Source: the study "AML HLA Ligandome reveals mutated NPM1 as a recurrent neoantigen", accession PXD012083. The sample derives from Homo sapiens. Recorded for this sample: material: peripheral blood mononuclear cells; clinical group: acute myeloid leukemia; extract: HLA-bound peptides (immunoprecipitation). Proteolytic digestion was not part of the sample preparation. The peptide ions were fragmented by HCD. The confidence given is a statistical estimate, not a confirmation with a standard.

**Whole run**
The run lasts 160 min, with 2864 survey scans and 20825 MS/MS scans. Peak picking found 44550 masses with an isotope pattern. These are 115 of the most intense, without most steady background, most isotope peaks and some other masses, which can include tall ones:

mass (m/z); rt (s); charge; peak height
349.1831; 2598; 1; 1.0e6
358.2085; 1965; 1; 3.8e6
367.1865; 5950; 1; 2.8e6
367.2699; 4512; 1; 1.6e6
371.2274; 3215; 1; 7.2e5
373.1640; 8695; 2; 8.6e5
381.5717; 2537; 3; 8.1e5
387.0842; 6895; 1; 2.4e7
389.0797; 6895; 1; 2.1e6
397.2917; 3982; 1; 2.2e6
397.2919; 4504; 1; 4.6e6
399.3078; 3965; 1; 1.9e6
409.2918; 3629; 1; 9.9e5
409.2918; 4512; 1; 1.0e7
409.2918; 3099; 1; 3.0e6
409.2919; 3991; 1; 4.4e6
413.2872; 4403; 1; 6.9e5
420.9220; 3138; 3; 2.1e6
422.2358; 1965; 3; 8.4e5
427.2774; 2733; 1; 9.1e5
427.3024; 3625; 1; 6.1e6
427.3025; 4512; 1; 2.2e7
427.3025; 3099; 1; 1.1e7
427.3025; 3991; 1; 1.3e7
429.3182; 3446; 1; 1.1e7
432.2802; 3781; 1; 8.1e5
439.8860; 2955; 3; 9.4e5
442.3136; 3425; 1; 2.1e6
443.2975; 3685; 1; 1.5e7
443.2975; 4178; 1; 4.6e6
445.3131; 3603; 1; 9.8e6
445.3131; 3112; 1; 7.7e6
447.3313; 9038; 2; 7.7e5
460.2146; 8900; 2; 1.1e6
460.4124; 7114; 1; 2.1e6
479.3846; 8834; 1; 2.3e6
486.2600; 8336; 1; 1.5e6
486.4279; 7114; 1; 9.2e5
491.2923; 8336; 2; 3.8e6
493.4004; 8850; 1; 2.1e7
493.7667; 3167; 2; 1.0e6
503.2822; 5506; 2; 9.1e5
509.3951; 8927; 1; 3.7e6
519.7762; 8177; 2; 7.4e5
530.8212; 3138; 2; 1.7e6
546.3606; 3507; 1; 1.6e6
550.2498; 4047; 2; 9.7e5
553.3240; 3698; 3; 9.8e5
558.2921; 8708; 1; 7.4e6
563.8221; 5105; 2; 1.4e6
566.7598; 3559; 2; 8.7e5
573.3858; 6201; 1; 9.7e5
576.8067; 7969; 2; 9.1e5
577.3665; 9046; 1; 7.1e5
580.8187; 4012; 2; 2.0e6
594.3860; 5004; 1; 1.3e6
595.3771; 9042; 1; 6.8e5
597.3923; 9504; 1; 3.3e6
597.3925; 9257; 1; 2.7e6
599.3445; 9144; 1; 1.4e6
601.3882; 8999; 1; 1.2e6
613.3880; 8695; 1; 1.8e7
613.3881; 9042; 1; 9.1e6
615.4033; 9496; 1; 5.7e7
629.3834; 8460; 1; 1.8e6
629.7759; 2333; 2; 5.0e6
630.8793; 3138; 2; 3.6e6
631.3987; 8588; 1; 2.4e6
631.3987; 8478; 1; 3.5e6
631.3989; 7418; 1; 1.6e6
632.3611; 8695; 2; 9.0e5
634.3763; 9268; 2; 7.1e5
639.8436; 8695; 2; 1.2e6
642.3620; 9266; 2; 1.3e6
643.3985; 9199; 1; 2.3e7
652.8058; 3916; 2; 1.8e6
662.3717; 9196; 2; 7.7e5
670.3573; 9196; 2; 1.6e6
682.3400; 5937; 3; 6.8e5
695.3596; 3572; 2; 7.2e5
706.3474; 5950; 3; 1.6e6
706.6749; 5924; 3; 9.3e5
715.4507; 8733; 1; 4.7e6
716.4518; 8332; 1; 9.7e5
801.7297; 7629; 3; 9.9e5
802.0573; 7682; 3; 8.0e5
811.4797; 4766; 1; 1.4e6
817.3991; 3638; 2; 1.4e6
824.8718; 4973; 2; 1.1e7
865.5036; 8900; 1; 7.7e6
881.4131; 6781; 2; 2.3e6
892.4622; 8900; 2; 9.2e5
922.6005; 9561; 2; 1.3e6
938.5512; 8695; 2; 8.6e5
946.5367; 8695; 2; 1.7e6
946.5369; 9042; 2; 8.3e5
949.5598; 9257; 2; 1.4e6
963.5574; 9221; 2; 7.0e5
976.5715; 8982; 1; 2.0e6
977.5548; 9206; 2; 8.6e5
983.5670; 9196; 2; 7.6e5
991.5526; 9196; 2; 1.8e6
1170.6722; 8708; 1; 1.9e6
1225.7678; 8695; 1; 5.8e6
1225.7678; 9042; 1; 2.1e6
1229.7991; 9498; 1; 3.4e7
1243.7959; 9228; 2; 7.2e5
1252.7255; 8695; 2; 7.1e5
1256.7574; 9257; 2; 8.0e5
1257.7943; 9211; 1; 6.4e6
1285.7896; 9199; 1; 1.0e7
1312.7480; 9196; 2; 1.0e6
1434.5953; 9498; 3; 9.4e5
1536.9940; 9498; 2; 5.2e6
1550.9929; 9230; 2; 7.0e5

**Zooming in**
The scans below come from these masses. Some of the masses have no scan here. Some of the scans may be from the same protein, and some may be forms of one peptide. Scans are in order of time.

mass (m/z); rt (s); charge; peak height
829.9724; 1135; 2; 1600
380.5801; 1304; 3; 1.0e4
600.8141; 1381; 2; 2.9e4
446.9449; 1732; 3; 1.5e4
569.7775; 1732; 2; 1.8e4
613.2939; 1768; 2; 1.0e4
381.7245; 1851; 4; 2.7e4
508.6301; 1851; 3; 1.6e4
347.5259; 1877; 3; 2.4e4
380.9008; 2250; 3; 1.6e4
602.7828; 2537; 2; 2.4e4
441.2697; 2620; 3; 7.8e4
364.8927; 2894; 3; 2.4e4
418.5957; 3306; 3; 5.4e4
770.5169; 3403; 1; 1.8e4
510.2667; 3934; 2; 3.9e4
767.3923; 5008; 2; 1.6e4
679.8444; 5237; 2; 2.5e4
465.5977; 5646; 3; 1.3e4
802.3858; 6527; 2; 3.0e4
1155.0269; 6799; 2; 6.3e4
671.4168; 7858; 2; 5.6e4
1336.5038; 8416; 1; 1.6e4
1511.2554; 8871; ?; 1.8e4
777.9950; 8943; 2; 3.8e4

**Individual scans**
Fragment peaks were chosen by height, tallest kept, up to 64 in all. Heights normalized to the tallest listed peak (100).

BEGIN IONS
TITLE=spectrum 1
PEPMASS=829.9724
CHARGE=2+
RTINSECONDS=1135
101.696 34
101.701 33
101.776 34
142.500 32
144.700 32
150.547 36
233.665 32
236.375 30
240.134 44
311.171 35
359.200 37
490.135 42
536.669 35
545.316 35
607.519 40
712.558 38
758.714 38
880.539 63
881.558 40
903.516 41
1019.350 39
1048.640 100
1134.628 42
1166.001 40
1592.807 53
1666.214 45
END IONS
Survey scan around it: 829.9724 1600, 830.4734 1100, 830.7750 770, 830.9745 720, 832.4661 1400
Peptide call: not identified

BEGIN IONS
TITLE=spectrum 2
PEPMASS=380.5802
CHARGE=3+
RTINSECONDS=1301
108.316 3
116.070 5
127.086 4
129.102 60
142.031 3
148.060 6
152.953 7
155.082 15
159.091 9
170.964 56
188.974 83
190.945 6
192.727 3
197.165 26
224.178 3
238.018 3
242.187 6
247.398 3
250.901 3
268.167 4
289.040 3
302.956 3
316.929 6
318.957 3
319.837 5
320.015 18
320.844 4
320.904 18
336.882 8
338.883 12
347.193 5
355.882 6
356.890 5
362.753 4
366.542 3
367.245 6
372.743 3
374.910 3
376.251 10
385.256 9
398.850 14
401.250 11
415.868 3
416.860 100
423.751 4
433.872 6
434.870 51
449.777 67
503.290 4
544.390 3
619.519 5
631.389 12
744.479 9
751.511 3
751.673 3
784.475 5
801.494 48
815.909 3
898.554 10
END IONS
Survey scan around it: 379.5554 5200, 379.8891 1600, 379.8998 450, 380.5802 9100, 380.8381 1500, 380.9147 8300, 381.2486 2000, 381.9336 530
Peptide call: KIPGLKRKAE, 0.99
Source protein: Reticulon-4 (RTN4, Q9NQC3)
Ions assigned: y1 at 148.060 | y3 at 347.193 | y4 at 503.290 | y5 at 631.389 | y6 at 744.479 | y6^2 at 372.743 | y7 at 801.494 | y7^2 at 401.250 | y8 at 898.554 | y8^2 at 449.777 | b2 at 242.187 | y7-17 at 784.475 | b2-18 at 224.178 | prec-17^3 at 374.910 | int(IPG) at 268.167

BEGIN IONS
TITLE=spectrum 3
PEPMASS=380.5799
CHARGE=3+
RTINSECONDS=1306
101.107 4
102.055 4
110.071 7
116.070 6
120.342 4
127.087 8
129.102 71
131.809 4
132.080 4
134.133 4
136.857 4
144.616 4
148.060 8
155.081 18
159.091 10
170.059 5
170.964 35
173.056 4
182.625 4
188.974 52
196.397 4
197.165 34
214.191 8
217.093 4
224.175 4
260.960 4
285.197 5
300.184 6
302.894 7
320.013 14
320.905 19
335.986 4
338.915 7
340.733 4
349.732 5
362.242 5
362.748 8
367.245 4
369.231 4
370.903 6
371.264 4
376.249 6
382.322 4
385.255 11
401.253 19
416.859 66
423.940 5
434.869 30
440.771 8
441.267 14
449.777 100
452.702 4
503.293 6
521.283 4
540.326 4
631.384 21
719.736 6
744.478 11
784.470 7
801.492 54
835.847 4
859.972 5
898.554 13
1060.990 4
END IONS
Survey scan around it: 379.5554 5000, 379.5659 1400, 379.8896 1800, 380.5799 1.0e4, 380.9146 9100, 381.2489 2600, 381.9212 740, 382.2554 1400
The same precursor as scan 2 and at about the same time. Recurring here: scan 2's y1, y4, y5, y6, y7, y7^2, y8 and y8^2.
Peptide call: KIPGLKRKAE, 0.99
Source protein: Reticulon-4 (RTN4, Q9NQC3)
Ions assigned: y1 at 148.060 | y4 at 503.293 | y5 at 631.384 | y6 at 744.478 | y7 at 801.492 | y7^2 at 401.253 | y8 at 898.554 | y8^2 at 449.777 | y7-17 at 784.470 | y8-18^2 at 440.771 | y8-17^2 at 441.267 | b2-18 at 224.175 | a1 at 101.107 | a2 at 214.191 | imm. E at 102.055

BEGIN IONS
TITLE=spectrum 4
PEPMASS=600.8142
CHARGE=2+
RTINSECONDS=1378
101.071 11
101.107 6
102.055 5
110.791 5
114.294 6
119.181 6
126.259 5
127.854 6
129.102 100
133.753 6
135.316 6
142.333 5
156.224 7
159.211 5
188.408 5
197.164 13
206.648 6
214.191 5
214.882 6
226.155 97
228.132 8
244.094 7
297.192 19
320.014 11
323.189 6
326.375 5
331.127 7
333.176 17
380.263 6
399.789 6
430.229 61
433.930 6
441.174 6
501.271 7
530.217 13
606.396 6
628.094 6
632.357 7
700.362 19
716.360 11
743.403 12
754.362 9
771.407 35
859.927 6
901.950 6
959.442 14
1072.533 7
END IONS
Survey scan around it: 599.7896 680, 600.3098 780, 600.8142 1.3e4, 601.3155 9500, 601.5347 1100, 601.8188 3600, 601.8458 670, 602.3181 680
Peptide call: KLNESQAPKAD, 0.99
Source protein: Immunoglobulin G-binding protein A (spa, P38507, Staphylococcus aureus), a common contaminant
Ions assigned: y3 at 333.176 | y4 at 430.229 | y5 at 501.271 | y7 at 716.360 | y9 at 959.442 | y10 at 1072.533 | b6 at 700.362 | b7 at 771.407 | b7-17 at 754.362 | a1 at 101.107 | a2 at 214.191 | a7 at 743.403 | int(APK) at 297.192 | int(NES) at 331.127 | imm. Q at 101.071 | imm. E at 102.055

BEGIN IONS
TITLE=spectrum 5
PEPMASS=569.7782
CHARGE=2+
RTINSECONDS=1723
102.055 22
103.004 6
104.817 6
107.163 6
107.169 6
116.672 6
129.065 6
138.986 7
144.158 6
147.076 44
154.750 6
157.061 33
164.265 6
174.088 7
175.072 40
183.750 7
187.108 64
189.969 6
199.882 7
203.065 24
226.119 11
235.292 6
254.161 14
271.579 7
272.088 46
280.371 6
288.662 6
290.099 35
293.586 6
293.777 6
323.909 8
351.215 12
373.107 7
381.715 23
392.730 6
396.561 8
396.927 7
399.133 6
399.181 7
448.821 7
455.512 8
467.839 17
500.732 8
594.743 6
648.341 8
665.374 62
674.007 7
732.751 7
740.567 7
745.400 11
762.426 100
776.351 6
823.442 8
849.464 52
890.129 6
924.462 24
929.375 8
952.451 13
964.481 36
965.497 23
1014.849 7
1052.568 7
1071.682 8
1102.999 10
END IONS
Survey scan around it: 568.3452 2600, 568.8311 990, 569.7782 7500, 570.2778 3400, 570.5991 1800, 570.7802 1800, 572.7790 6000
Peptide call: SSDSPPRPQPA, 0.99
Source protein: Reticulon-4 (RTN4, Q9NQC3)
Ions assigned: y2 at 187.108 | y6 at 665.374 | y7 at 762.426 | y7^2 at 381.715 | y8 at 849.464 | y9 at 964.481 | b2 at 175.072 | b3 at 290.099 | b9 at 952.451 | y6-17 at 648.341 | y7-17 at 745.400 | b2-18 at 157.061 | b3-18 at 272.088 | a2 at 147.076 | int(SD) at 203.065 | int(PQ) at 226.119 | int(PR) at 254.161 | int(PPR) at 351.215

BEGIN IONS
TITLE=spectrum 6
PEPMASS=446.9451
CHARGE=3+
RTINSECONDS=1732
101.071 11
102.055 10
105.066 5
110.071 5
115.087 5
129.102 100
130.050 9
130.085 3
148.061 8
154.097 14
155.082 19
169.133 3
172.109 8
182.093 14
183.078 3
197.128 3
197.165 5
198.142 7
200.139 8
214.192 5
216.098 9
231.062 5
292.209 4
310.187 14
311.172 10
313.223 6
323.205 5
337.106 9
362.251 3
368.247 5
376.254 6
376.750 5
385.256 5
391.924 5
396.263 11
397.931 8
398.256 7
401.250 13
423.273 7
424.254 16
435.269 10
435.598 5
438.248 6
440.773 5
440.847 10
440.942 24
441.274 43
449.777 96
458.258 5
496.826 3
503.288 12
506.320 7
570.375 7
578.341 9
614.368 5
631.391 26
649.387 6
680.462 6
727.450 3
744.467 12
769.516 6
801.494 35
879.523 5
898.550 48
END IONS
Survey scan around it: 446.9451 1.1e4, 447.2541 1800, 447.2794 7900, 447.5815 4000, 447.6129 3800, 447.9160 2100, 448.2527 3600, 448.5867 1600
Against scan 2, the neutral mass is about 199.09 Da heavier. Recurring here: scan 2's y1, y4, y5, y6, y7, y7^2, y8 and y8^2.
Peptide call: QAKIPGLKRKAE, 0.99
Source protein: Reticulon-4 (RTN4, Q9NQC3)
Ions assigned: y1 at 148.061 | y4 at 503.288 | y5 at 631.391 | y6 at 744.467 | y7 at 801.494 | y7^2 at 401.250 | y8 at 898.550 | y8^2 at 449.777 | y9^2 at 506.320 | y10^2 at 570.375 | b9^2 at 496.826 | y1-18 at 130.050 | y5-17 at 614.368 | y6-17 at 727.450 | y8-18^2 at 440.773 | b2-18 at 182.093 | b2-17 at 183.078 | b3-18 at 310.187 | b3-17 at 311.172 | b4-18 at 423.273 | b4-17 at 424.254 | a1 at 101.071 | a2 at 172.109 | prec-18^3 at 440.942 | int(PG) at 155.082 | int(AK) at 200.139 | int(AKI) at 313.223 | int(KIPG) at 396.263 | imm. E at 102.055

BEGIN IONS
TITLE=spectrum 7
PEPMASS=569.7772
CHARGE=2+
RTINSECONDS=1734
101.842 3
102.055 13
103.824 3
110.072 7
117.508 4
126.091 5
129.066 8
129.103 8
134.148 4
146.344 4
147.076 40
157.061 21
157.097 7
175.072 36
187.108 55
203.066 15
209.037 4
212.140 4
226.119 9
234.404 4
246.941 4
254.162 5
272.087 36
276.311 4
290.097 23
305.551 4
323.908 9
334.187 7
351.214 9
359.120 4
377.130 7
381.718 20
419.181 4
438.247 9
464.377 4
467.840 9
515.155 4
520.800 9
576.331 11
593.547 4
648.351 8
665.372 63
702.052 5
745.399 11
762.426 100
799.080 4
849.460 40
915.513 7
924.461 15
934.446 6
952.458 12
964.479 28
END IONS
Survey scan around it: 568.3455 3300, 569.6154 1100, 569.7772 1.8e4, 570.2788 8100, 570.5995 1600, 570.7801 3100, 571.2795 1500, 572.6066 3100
Same precursor as scan 5 and at about the same time. The peaks in common include scan 5's b3, b9, y2, y6, y7, y7^2, y8 and y9.
Peptide call: SSDSPPRPQPA, 0.99
Source protein: Reticulon-4 (RTN4, Q9NQC3)
Ions assigned: y2 at 187.108 | y6 at 665.372 | y7 at 762.426 | y7^2 at 381.718 | y8 at 849.460 | y9 at 964.479 | b2 at 175.072 | b3 at 290.097 | b4 at 377.130 | b9 at 952.458 | y6-17 at 648.351 | y7-17 at 745.399 | b2-18 at 157.061 | b3-18 at 272.087 | b4-18 at 359.120 | b9-18 at 934.446 | a2 at 147.076 | int(SD) at 203.066 | int(PQ) at 226.119 | int(PR) at 254.162 | int(PPR) at 351.214 | int(SPPR) at 438.247

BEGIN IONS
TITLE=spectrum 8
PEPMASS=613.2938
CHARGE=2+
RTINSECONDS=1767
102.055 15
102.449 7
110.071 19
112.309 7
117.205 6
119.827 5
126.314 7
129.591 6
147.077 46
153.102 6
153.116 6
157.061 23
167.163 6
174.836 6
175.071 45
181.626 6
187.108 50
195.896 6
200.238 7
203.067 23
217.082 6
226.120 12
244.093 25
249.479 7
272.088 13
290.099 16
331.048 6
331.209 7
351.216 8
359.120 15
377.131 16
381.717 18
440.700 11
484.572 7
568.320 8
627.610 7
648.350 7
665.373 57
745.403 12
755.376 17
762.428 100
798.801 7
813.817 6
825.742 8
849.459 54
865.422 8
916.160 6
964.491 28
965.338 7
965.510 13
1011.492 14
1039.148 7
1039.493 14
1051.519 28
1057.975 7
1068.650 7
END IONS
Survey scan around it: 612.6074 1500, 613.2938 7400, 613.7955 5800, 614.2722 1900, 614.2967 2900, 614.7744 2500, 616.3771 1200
Compared with scan 5, the neutral mass is about 87.03 Da heavier. The peaks in common include scan 5's b2, y2, y6, y7, y7^2, y8 and y9. Shifted by that mass: that scan's b3 to 377.131 (b4 here).
Peptide call: SSSDSPPRPQPA, 0.99
Source protein: Reticulon-4 (RTN4, Q9NQC3)
Ions assigned: y2 at 187.108 | y5 at 568.320 | y6 at 665.373 | y7 at 762.428 | y7^2 at 381.717 | y8 at 849.459 | y9 at 964.491 | y10 at 1051.519 | b2 at 175.071 | b4 at 377.131 | y6-17 at 648.350 | y7-17 at 745.403 | b2-18 at 157.061 | b3-18 at 244.093 | b4-18 at 359.120 | a2 at 147.077 | int(SD) at 203.067 | int(PQ) at 226.120 | int(SSD-18) at 272.088 | int(SSD) at 290.099 | int(PPR) at 351.216

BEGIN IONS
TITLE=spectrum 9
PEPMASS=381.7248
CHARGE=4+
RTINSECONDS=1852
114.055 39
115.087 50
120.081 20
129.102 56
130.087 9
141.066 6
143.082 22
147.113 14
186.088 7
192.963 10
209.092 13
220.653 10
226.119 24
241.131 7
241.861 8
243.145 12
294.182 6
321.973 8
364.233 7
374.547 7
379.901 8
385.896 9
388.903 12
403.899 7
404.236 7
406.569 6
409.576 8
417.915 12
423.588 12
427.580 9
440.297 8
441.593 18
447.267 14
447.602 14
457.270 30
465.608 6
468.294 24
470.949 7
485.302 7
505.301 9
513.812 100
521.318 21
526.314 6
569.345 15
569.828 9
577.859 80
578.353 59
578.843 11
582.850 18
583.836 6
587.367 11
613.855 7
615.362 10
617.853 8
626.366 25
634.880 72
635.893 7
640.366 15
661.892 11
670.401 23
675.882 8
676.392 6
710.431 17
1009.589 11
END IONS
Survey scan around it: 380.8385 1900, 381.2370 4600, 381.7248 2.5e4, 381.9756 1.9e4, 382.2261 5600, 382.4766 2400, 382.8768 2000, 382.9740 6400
Peptide call: [Acetyl]-AAANKGNKPRVRSI, 0.99
Source protein: Adipose-secreted signaling protein (ADISSP, Q9GZN8)
Ions assigned: y6^2 at 364.233 | y8^2 at 485.302 | y9^2 at 513.812 | y10^2 at 577.859 | y11^2 at 634.880 | y11^3 at 423.588 | y12^2 at 670.401 | y12^3 at 447.267 | y13^3 at 470.949 | b1 at 114.055 | y6-17 at 710.431 | y9-17 at 1009.589 | y9-17^2 at 505.301 | y10-17^2 at 569.345 | y11-17^2 at 626.366 | y12-17^2 at 661.892 | int(AA-28) at 115.087 | int(AA) at 143.082 | int(AN) at 186.088 | int(NK) at 243.145 | y12^3 M+1 at 447.602

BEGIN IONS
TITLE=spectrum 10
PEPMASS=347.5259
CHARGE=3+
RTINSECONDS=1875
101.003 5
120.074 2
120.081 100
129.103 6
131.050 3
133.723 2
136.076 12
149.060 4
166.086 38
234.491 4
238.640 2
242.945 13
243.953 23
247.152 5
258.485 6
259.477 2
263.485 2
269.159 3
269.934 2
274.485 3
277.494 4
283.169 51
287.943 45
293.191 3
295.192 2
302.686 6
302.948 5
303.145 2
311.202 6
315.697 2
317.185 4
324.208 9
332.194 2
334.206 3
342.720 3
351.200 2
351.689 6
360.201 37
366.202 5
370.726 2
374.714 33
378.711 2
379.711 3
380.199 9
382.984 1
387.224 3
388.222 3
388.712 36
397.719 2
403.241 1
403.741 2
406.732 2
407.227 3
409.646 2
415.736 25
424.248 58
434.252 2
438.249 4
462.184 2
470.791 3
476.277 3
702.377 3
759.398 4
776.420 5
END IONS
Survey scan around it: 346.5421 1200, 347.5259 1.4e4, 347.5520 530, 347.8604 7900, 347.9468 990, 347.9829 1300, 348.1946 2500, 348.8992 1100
Peptide call: YRRKDGVF, 0.95
Source protein: Large ribosomal subunit protein uL14 (RPL23, P62829)
Ions assigned: y1 at 166.086 | b3 at 476.277 | b3^2 at 238.640 | b4^2 at 302.686 | b5^2 at 360.201 | b6 at 776.420 | b6^2 at 388.712 | b7^2 at 438.249 | b2-17 at 303.145 | b5-17 at 702.377 | b5-18^2 at 351.200 | b5-17^2 at 351.689 | b6-17 at 759.398 | b6-18^2 at 379.711 | b6-17^2 at 380.199 | imm. F at 120.081 | imm. Y at 136.076

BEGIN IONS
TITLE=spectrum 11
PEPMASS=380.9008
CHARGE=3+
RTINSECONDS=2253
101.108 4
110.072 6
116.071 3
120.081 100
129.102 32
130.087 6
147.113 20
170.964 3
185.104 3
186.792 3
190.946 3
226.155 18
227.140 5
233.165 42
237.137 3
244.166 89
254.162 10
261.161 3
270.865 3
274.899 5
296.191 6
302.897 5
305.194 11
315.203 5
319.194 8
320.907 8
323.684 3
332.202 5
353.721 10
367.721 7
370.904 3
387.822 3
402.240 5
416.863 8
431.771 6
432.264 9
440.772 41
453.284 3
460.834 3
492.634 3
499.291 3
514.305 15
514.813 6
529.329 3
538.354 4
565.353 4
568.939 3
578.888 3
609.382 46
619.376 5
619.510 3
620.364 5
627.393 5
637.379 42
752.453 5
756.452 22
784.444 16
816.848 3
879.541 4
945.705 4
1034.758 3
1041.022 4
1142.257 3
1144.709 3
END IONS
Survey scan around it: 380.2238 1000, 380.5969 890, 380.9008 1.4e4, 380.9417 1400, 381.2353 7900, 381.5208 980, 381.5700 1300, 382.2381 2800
Peptide call: LFPRKPSAPK, 0.99
Source protein: Large ribosomal subunit protein eL13 (RPL13, P26373)
Ions assigned: y1 at 147.113 | y2 at 244.166 | y3 at 315.203 | y4 at 402.240 | y5 at 499.291 | y6 at 627.393 | y8^2 at 440.772 | b2 at 261.161 | y1-18 at 129.102 | y1-17 at 130.087 | y2-18 at 226.155 | y2-17 at 227.140 | y6-18 at 609.382 | y6-18^2 at 305.194 | y8-18^2 at 431.771 | y8-17^2 at 432.264 | a2 at 233.165 | int(PR) at 254.162 | int(FPRK) at 529.329 | int(PRKPSA) at 637.379 | imm. K at 101.108 | imm. F at 120.081

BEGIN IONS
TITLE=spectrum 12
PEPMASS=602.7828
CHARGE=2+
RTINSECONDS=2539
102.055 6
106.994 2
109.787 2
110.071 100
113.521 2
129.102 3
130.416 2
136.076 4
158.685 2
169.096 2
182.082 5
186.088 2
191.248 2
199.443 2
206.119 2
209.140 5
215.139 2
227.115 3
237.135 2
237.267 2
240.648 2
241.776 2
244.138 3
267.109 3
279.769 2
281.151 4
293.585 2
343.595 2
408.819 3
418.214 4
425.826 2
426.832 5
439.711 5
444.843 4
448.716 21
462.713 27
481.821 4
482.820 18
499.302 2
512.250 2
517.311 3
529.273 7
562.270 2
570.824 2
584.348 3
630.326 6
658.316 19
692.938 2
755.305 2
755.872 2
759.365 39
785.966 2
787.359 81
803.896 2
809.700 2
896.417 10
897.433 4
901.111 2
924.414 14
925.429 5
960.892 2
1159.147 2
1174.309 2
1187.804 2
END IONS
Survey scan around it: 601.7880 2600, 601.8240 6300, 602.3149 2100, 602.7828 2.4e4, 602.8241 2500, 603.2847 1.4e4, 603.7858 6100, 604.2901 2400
Peptide call: SRVGEEEHVY, 0.99
Source protein: Paxillin (PXN, P49023)
Ions assigned: y1 at 182.082 | y2 at 281.151 | y3 at 418.214 | b2 at 244.138 | b5 at 529.273 | b6 at 658.316 | b7 at 787.359 | b8 at 924.414 | b8^2 at 462.713 | b9^2 at 512.250 | b2-17 at 227.115 | a6 at 630.326 | a7 at 759.365 | int(HV-28) at 209.140 | int(HV) at 237.135 | int(EH) at 267.109 | imm. E at 102.055 | imm. H at 110.071 | imm. Y at 136.076

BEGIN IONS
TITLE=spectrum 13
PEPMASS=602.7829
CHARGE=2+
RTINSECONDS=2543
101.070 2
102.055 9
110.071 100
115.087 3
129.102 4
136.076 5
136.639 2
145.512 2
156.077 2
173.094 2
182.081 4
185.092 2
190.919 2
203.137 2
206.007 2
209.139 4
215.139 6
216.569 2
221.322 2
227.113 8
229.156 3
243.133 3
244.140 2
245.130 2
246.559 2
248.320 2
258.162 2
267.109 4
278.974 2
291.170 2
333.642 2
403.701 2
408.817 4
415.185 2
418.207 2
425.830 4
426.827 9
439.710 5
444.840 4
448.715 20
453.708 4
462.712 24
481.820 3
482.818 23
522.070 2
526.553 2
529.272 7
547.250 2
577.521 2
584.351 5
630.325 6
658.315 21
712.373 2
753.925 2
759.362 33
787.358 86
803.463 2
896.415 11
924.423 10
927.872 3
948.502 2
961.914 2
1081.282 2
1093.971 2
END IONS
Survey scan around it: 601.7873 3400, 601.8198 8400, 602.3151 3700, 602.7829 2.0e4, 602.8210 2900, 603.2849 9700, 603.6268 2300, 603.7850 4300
The same precursor as scan 12 and at about the same time. Recurring here: that scan's b2, b5, b6, b7, b8, b8^2, y1 and y3.
Peptide call: SRVGEEEHVY, 0.99
Source protein: Paxillin (PXN, P49023)
Ions assigned: y1 at 182.081 | y3 at 418.207 | y4 at 547.250 | b2 at 244.140 | b5 at 529.272 | b6 at 658.315 | b7 at 787.358 | b8 at 924.423 | b8^2 at 462.712 | b2-17 at 227.113 | b8-18^2 at 453.708 | a7 at 759.362 | a8 at 896.415 | int(EH) at 267.109 | imm. E at 102.055 | imm. H at 110.071 | imm. Y at 136.076

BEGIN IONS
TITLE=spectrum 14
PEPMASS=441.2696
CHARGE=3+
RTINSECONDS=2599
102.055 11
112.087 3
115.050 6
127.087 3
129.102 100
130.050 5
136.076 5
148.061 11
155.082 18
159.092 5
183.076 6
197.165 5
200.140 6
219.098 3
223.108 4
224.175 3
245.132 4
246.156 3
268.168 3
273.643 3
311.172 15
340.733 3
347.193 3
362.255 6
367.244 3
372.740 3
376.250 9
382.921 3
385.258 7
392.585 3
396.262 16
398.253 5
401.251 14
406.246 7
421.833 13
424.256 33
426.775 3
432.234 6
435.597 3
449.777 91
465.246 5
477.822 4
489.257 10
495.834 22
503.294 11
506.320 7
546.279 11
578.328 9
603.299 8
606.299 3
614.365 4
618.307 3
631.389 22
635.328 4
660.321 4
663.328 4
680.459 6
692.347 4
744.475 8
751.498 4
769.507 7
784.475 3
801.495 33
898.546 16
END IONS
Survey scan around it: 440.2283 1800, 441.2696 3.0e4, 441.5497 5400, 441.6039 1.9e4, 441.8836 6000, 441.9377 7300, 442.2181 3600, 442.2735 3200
Compared with scan 6, the neutral mass is about 17.03 Da lighter. Shared peaks include that scan's y4, y5, y6, y7, y7^2, y8, y8^2 and y9^2.
Peptide call: [Gln->pyro-Glu]-QAKIPGLKRKAE, 0.99
Source protein: Reticulon-4 (RTN4, Q9NQC3)
Ions assigned: y1 at 148.061 | y2 at 219.098 | y3 at 347.193 | y4 at 503.294 | y5 at 631.389 | y6 at 744.475 | y6^2 at 372.740 | y7 at 801.495 | y7^2 at 401.251 | y8 at 898.546 | y8^2 at 449.777 | y9^2 at 506.320 | b2 at 183.076 | b3 at 311.172 | b4 at 424.256 | b6 at 578.328 | y1-18 at 130.050 | y5-17 at 614.365 | y7-17 at 784.475 | b4-18 at 406.246 | a2 at 155.082 | a4 at 396.262 | prec-17^3 at 435.597 | int(AK) at 200.140 | int(IPG) at 268.168 | int(PGLKRK) at 680.459 | imm. E at 102.055 | imm. R-17 at 112.087

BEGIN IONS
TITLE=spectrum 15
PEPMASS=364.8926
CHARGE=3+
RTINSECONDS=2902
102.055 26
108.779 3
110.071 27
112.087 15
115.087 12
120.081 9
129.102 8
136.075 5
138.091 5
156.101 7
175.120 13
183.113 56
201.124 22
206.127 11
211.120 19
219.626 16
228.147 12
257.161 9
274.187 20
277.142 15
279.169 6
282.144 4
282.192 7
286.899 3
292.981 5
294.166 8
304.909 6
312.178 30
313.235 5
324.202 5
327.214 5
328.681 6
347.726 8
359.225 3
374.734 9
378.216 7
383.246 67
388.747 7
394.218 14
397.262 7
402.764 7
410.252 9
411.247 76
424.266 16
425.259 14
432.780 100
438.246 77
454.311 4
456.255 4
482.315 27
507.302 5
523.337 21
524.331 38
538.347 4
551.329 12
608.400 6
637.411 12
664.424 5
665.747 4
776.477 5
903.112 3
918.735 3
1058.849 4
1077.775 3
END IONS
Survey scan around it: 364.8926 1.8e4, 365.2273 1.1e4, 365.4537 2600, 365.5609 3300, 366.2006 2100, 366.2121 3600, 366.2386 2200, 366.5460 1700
Peptide call: EVARILHRV, 0.99
Source protein: Ras and Rab interactor 3 (RIN3, Q8TB24)
Ions assigned: y2 at 274.187 | y3 at 411.247 | y3^2 at 206.127 | y4 at 524.331 | y5 at 637.411 | y6^2 at 397.262 | y7^2 at 432.780 | y8^2 at 482.315 | b4 at 456.255 | y2-17 at 257.161 | y3-17 at 394.218 | y4-17 at 507.302 | y6-17^2 at 388.747 | y7-17^2 at 424.266 | b3-18 at 282.144 | b4-18 at 438.246 | b4-18^2 at 219.626 | b5-18 at 551.329 | a1 at 102.055 | a2 at 201.124 | int(AR) at 228.147 | int(HR) at 294.166 | int(VAR) at 327.214 | int(ARIL) at 454.311 | imm. H at 110.071 | imm. R-17 at 112.087

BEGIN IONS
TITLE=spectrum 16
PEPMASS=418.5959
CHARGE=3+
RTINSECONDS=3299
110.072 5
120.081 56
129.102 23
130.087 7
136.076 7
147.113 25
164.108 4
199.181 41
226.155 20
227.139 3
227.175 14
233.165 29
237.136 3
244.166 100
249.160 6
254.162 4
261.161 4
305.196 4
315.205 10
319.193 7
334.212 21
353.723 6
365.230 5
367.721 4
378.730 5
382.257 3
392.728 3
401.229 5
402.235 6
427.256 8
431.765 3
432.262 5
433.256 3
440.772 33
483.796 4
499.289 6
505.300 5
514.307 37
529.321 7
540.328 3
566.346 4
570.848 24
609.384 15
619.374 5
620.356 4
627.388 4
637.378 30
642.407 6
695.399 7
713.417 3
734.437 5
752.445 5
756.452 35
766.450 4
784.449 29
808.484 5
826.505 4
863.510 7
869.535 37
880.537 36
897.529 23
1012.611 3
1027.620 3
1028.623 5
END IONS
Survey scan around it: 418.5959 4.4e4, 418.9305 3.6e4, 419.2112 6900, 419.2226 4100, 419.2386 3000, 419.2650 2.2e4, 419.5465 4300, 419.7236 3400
Against scan 11, this peptide measures about 113.09 Da heavier. Recurring here: scan 11's y1, y2, y3, y4, y5 and y8^2.
Peptide call: ILFPRKPSAPK, 0.99
Source protein: Large ribosomal subunit protein eL13 (RPL13, P26373)
Ions assigned: y1 at 147.113 | y2 at 244.166 | y3 at 315.205 | y4 at 402.235 | y5 at 499.289 | y8 at 880.537 | y8^2 at 440.772 | y9^2 at 514.307 | y10^2 at 570.848 | b2 at 227.175 | y1-18 at 129.102 | y1-17 at 130.087 | y2-18 at 226.155 | y2-17 at 227.139 | y8-17 at 863.510 | y8-18^2 at 431.765 | y8-17^2 at 432.262 | y9-18^2 at 505.300 | b5-18 at 609.384 | b5-18^2 at 305.196 | a2 at 199.181 | prec^2 at 627.388 | int(LF-28) at 233.165 | int(PR) at 254.162 | int(LF) at 261.161 | int(PRK) at 382.257 | int(FPR) at 401.229 | int(FPRK) at 529.321 | int(PRKPSA) at 637.378 | imm. F at 120.081

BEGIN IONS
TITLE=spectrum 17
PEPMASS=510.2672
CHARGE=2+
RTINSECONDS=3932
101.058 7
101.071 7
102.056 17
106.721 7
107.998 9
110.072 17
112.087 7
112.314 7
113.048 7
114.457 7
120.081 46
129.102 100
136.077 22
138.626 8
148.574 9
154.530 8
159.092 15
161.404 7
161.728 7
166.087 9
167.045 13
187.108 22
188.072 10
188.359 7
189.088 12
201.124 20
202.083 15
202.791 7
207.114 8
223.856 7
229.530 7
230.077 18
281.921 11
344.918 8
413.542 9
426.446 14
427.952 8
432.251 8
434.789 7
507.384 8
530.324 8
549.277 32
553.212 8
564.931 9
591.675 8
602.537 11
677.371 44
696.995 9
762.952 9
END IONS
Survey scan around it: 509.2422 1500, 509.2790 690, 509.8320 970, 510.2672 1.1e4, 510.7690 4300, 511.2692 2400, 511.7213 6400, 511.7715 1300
Peptide call: no confident match

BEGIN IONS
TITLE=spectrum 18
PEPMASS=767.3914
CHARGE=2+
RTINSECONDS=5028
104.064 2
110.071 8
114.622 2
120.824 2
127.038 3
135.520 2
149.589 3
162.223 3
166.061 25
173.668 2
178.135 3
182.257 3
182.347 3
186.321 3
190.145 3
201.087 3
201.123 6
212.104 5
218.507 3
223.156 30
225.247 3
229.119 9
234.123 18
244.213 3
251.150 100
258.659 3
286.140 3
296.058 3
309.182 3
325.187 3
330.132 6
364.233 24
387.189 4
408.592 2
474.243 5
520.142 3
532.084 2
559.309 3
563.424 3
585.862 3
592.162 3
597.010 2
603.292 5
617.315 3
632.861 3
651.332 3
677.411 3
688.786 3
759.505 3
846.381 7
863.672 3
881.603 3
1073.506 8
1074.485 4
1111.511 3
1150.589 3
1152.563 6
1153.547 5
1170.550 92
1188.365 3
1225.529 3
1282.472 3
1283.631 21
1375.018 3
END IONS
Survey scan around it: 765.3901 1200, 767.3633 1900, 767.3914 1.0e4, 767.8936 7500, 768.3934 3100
Peptide call: LHLPNLNEEQRNG, 0.99
Source protein: Immunoglobulin G-binding protein A (spa, P38507, Staphylococcus aureus), a common contaminant
Ions assigned: y4 at 474.243 | y5 at 603.292 | y7 at 846.381 | y9 at 1073.506 | y10 at 1170.550 | y11 at 1283.631 | b2 at 251.150 | b3 at 364.233 | a2 at 223.156 | int(PN) at 212.104 | int(LPN) at 325.187 | imm. H at 110.071

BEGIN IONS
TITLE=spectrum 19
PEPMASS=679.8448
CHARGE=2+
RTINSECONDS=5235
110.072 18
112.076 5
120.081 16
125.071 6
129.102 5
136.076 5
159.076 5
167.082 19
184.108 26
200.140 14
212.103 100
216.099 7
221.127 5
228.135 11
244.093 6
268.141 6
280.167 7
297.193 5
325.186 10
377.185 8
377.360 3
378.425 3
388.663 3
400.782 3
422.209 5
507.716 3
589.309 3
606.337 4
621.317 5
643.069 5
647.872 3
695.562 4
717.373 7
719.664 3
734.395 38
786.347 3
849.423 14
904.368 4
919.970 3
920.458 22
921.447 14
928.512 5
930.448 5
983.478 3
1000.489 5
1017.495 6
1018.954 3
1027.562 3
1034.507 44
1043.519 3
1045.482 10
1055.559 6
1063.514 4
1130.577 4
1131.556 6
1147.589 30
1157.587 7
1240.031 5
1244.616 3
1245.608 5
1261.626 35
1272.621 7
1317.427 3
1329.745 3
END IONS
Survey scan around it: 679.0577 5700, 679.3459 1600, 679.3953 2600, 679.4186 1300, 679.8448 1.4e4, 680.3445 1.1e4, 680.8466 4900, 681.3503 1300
Peptide call: PNLNADQRNGFI, 0.99
Source protein: Immunoglobulin G-binding protein A (spa, P38507, Staphylococcus aureus), a common contaminant
Ions assigned: y5 at 606.337 | y6 at 734.395 | y7 at 849.423 | y8 at 920.458 | y9 at 1034.507 | y10 at 1147.589 | y11 at 1261.626 | b2 at 212.103 | b3 at 325.186 | y5-17 at 589.309 | y6-17 at 717.373 | y11-17 at 1244.616 | b4-17 at 422.209 | a2 at 184.108 | a3 at 297.193 | int(NL-28) at 200.140 | int(DQ-28) at 216.099 | int(NL) at 228.135 | int(DQ) at 244.093 | imm. F at 120.081

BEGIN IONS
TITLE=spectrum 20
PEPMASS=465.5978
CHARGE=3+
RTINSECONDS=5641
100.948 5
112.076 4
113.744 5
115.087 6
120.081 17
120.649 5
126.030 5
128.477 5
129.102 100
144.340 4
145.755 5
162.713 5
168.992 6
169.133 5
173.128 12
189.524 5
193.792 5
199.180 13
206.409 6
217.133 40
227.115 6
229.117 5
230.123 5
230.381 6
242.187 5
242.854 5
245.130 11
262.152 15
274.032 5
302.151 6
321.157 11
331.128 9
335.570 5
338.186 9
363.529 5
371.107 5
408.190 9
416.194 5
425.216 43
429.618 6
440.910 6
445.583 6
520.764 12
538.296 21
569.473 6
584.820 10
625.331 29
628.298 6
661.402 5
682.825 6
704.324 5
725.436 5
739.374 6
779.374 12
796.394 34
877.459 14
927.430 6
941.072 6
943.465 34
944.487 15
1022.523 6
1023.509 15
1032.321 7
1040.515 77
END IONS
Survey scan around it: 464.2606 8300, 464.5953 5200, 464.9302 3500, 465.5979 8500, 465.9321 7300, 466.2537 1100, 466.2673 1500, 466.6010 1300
Peptide call: ILKPFGNSISRY, 0.99
Source protein: Delta(14)-sterol reductase LBR (LBR, Q14739)
Ions assigned: y2 at 338.186 | y3 at 425.216 | y4 at 538.296 | y5 at 625.331 | y6 at 739.374 | y7 at 796.394 | y8 at 943.465 | y9 at 1040.515 | y9^2 at 520.764 | y2-17 at 321.157 | y3-17 at 408.190 | y7-17 at 779.374 | b3-18^2 at 169.133 | a2 at 199.180 | int(PF-28) at 217.133 | int(LK) at 242.187 | int(PF) at 245.130 | int(PFG) at 302.151 | int(PFGN) at 416.194 | imm. F at 120.081

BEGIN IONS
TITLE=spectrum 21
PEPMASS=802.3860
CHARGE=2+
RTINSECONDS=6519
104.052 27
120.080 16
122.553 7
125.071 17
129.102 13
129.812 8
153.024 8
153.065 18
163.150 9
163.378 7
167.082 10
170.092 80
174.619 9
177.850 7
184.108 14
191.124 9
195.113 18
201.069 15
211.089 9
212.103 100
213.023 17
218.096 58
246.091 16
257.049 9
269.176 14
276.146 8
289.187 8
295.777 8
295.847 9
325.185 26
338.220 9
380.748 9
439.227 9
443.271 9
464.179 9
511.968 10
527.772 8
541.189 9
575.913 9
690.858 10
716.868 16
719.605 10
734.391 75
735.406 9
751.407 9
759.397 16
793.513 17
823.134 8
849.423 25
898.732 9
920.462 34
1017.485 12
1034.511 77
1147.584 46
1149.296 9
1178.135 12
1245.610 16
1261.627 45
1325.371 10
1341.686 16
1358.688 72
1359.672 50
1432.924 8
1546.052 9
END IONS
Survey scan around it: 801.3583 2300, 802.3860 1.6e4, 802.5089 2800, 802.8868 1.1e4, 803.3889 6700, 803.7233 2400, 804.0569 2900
Relative to scan 19, this peptide measures about 245.08 Da heavier. Recurring here: scan 19's y6, y7, y8, y9, y10 and y11.
Peptide call: NMPNLNADQRNGFI, 0.99
Source protein: Immunoglobulin G-binding protein A (spa, P38507, Staphylococcus aureus), a common contaminant
Ions assigned: y6 at 734.391 | y7 at 849.423 | y8 at 920.462 | y9 at 1034.511 | y10 at 1147.584 | y11 at 1261.627 | y12 at 1358.688 | b2 at 246.091 | y9-17 at 1017.485 | a2 at 218.096 | int(PNL) at 325.185 | imm. M at 104.052 | imm. F at 120.080

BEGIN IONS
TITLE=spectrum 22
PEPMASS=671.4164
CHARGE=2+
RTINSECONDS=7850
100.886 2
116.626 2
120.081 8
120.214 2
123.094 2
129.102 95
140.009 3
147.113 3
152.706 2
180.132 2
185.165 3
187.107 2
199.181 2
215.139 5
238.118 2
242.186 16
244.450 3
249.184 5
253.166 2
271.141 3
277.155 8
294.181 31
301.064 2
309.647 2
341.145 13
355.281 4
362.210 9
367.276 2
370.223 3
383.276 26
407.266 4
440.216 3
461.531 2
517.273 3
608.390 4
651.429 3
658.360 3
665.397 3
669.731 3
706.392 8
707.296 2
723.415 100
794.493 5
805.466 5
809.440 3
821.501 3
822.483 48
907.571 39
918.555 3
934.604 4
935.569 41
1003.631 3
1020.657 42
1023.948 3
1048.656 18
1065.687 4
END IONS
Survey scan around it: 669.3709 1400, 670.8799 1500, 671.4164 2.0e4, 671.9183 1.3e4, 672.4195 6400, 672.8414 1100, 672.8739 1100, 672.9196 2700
Peptide call: RILPQDVILKF, 0.99
Source protein: Probable ATP-dependent RNA helicase DDX27 (DDX27, Q96GQ7)
Ions assigned: y2 at 294.181 | y3 at 407.266 | b3 at 383.276 | b5 at 608.390 | b6 at 723.415 | b6^2 at 362.210 | b7 at 822.483 | b8 at 935.569 | b9 at 1048.656 | y2-17 at 277.155 | b2-17 at 253.166 | b6-17 at 706.392 | b7-17 at 805.466 | a3 at 355.281 | a7 at 794.493 | a8 at 907.571 | a9 at 1020.657 | int(LK) at 242.186 | int(PQD) at 341.145 | int(PQDV) at 440.216 | imm. F at 120.081

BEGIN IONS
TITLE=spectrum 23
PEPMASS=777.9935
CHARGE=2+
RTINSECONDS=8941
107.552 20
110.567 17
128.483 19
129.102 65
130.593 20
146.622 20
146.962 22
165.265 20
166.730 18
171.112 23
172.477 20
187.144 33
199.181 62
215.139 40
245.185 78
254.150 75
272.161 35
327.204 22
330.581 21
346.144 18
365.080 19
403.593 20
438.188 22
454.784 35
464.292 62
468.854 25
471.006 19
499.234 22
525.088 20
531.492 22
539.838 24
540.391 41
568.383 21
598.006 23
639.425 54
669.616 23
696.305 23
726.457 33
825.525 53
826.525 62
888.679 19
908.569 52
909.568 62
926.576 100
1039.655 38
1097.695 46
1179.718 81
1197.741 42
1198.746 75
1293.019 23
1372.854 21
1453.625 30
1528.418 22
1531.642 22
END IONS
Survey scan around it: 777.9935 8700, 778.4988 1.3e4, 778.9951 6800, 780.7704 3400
Peptide call: KLGVGIASVTLGTLLI, 0.99
Source protein: Immunoglobulin G-binding protein A (spa, P38507, Staphylococcus aureus), a common contaminant
Ions assigned: y2 at 245.185 | b6 at 568.383 | b7 at 639.425 | b8 at 726.457 | b9 at 825.525 | b10 at 926.576 | b11 at 1039.655 | b13 at 1197.741 | b10-18 at 908.569 | b10-18^2 at 454.784 | b12-18^2 at 539.838 | b13-18 at 1179.718 | a6 at 540.391 | int(IAS-18) at 254.150 | int(IAS) at 272.161 | int(LGVG) at 327.204

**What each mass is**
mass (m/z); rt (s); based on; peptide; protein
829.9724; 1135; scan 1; no label; -
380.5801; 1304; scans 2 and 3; KIPGLKRKAE; RTN4
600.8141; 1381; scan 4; KLNESQAPKAD; spa of Staphylococcus aureus, a contaminant
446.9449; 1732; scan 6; QAKIPGLKRKAE; RTN4
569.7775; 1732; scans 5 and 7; SSDSPPRPQPA; RTN4
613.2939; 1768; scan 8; SSSDSPPRPQPA; RTN4
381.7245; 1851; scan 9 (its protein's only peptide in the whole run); [Acetyl]-AAANKGNKPRVRSI; ADISSP (rests on one peptide)
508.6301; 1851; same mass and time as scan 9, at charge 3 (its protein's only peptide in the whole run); [Acetyl]-AAANKGNKPRVRSI; ADISSP (rests on one peptide)
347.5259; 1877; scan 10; YRRKDGVF; RPL23
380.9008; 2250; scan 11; LFPRKPSAPK; RPL13
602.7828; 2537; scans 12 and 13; SRVGEEEHVY; PXN
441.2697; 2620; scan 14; [Gln->pyro-Glu]-QAKIPGLKRKAE; RTN4
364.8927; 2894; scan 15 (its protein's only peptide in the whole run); EVARILHRV; RIN3 (rests on one peptide)
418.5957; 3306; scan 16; ILFPRKPSAPK; RPL13
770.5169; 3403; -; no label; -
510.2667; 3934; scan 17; no label; -
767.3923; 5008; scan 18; LHLPNLNEEQRNG; spa of Staphylococcus aureus, a contaminant
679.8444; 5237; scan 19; PNLNADQRNGFI; spa of Staphylococcus aureus, a contaminant
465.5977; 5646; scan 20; ILKPFGNSISRY; LBR
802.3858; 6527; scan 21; NMPNLNADQRNGFI; spa of Staphylococcus aureus, a contaminant
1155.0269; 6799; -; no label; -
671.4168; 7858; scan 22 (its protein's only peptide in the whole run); RILPQDVILKF; DDX27 (rests on one peptide)
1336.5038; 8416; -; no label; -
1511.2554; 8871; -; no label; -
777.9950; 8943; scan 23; KLGVGIASVTLGTLLI; spa of Staphylococcus aureus, a contaminant

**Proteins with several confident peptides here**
- Scans 2, 3, 5, 6, 7, 8 and 14: 4 peptides of Reticulon-4 (RTN4, Q9NQC3). These scans cover residues 11-22 and 1181-1192 of its 1192 residues.
- Scans 4, 18, 19, 21 and 23: 5 peptides of Immunoglobulin G-binding protein A (spa, P38507, Staphylococcus aureus), a common contaminant. These scans cover residues 11-26, 52-65, 145-155 and 228-240 of its 508 residues.
- Scans 11 and 16: 2 peptides of Large ribosomal subunit protein eL13 (RPL13, P26373). These scans cover residues 125-135 of its 211 residues.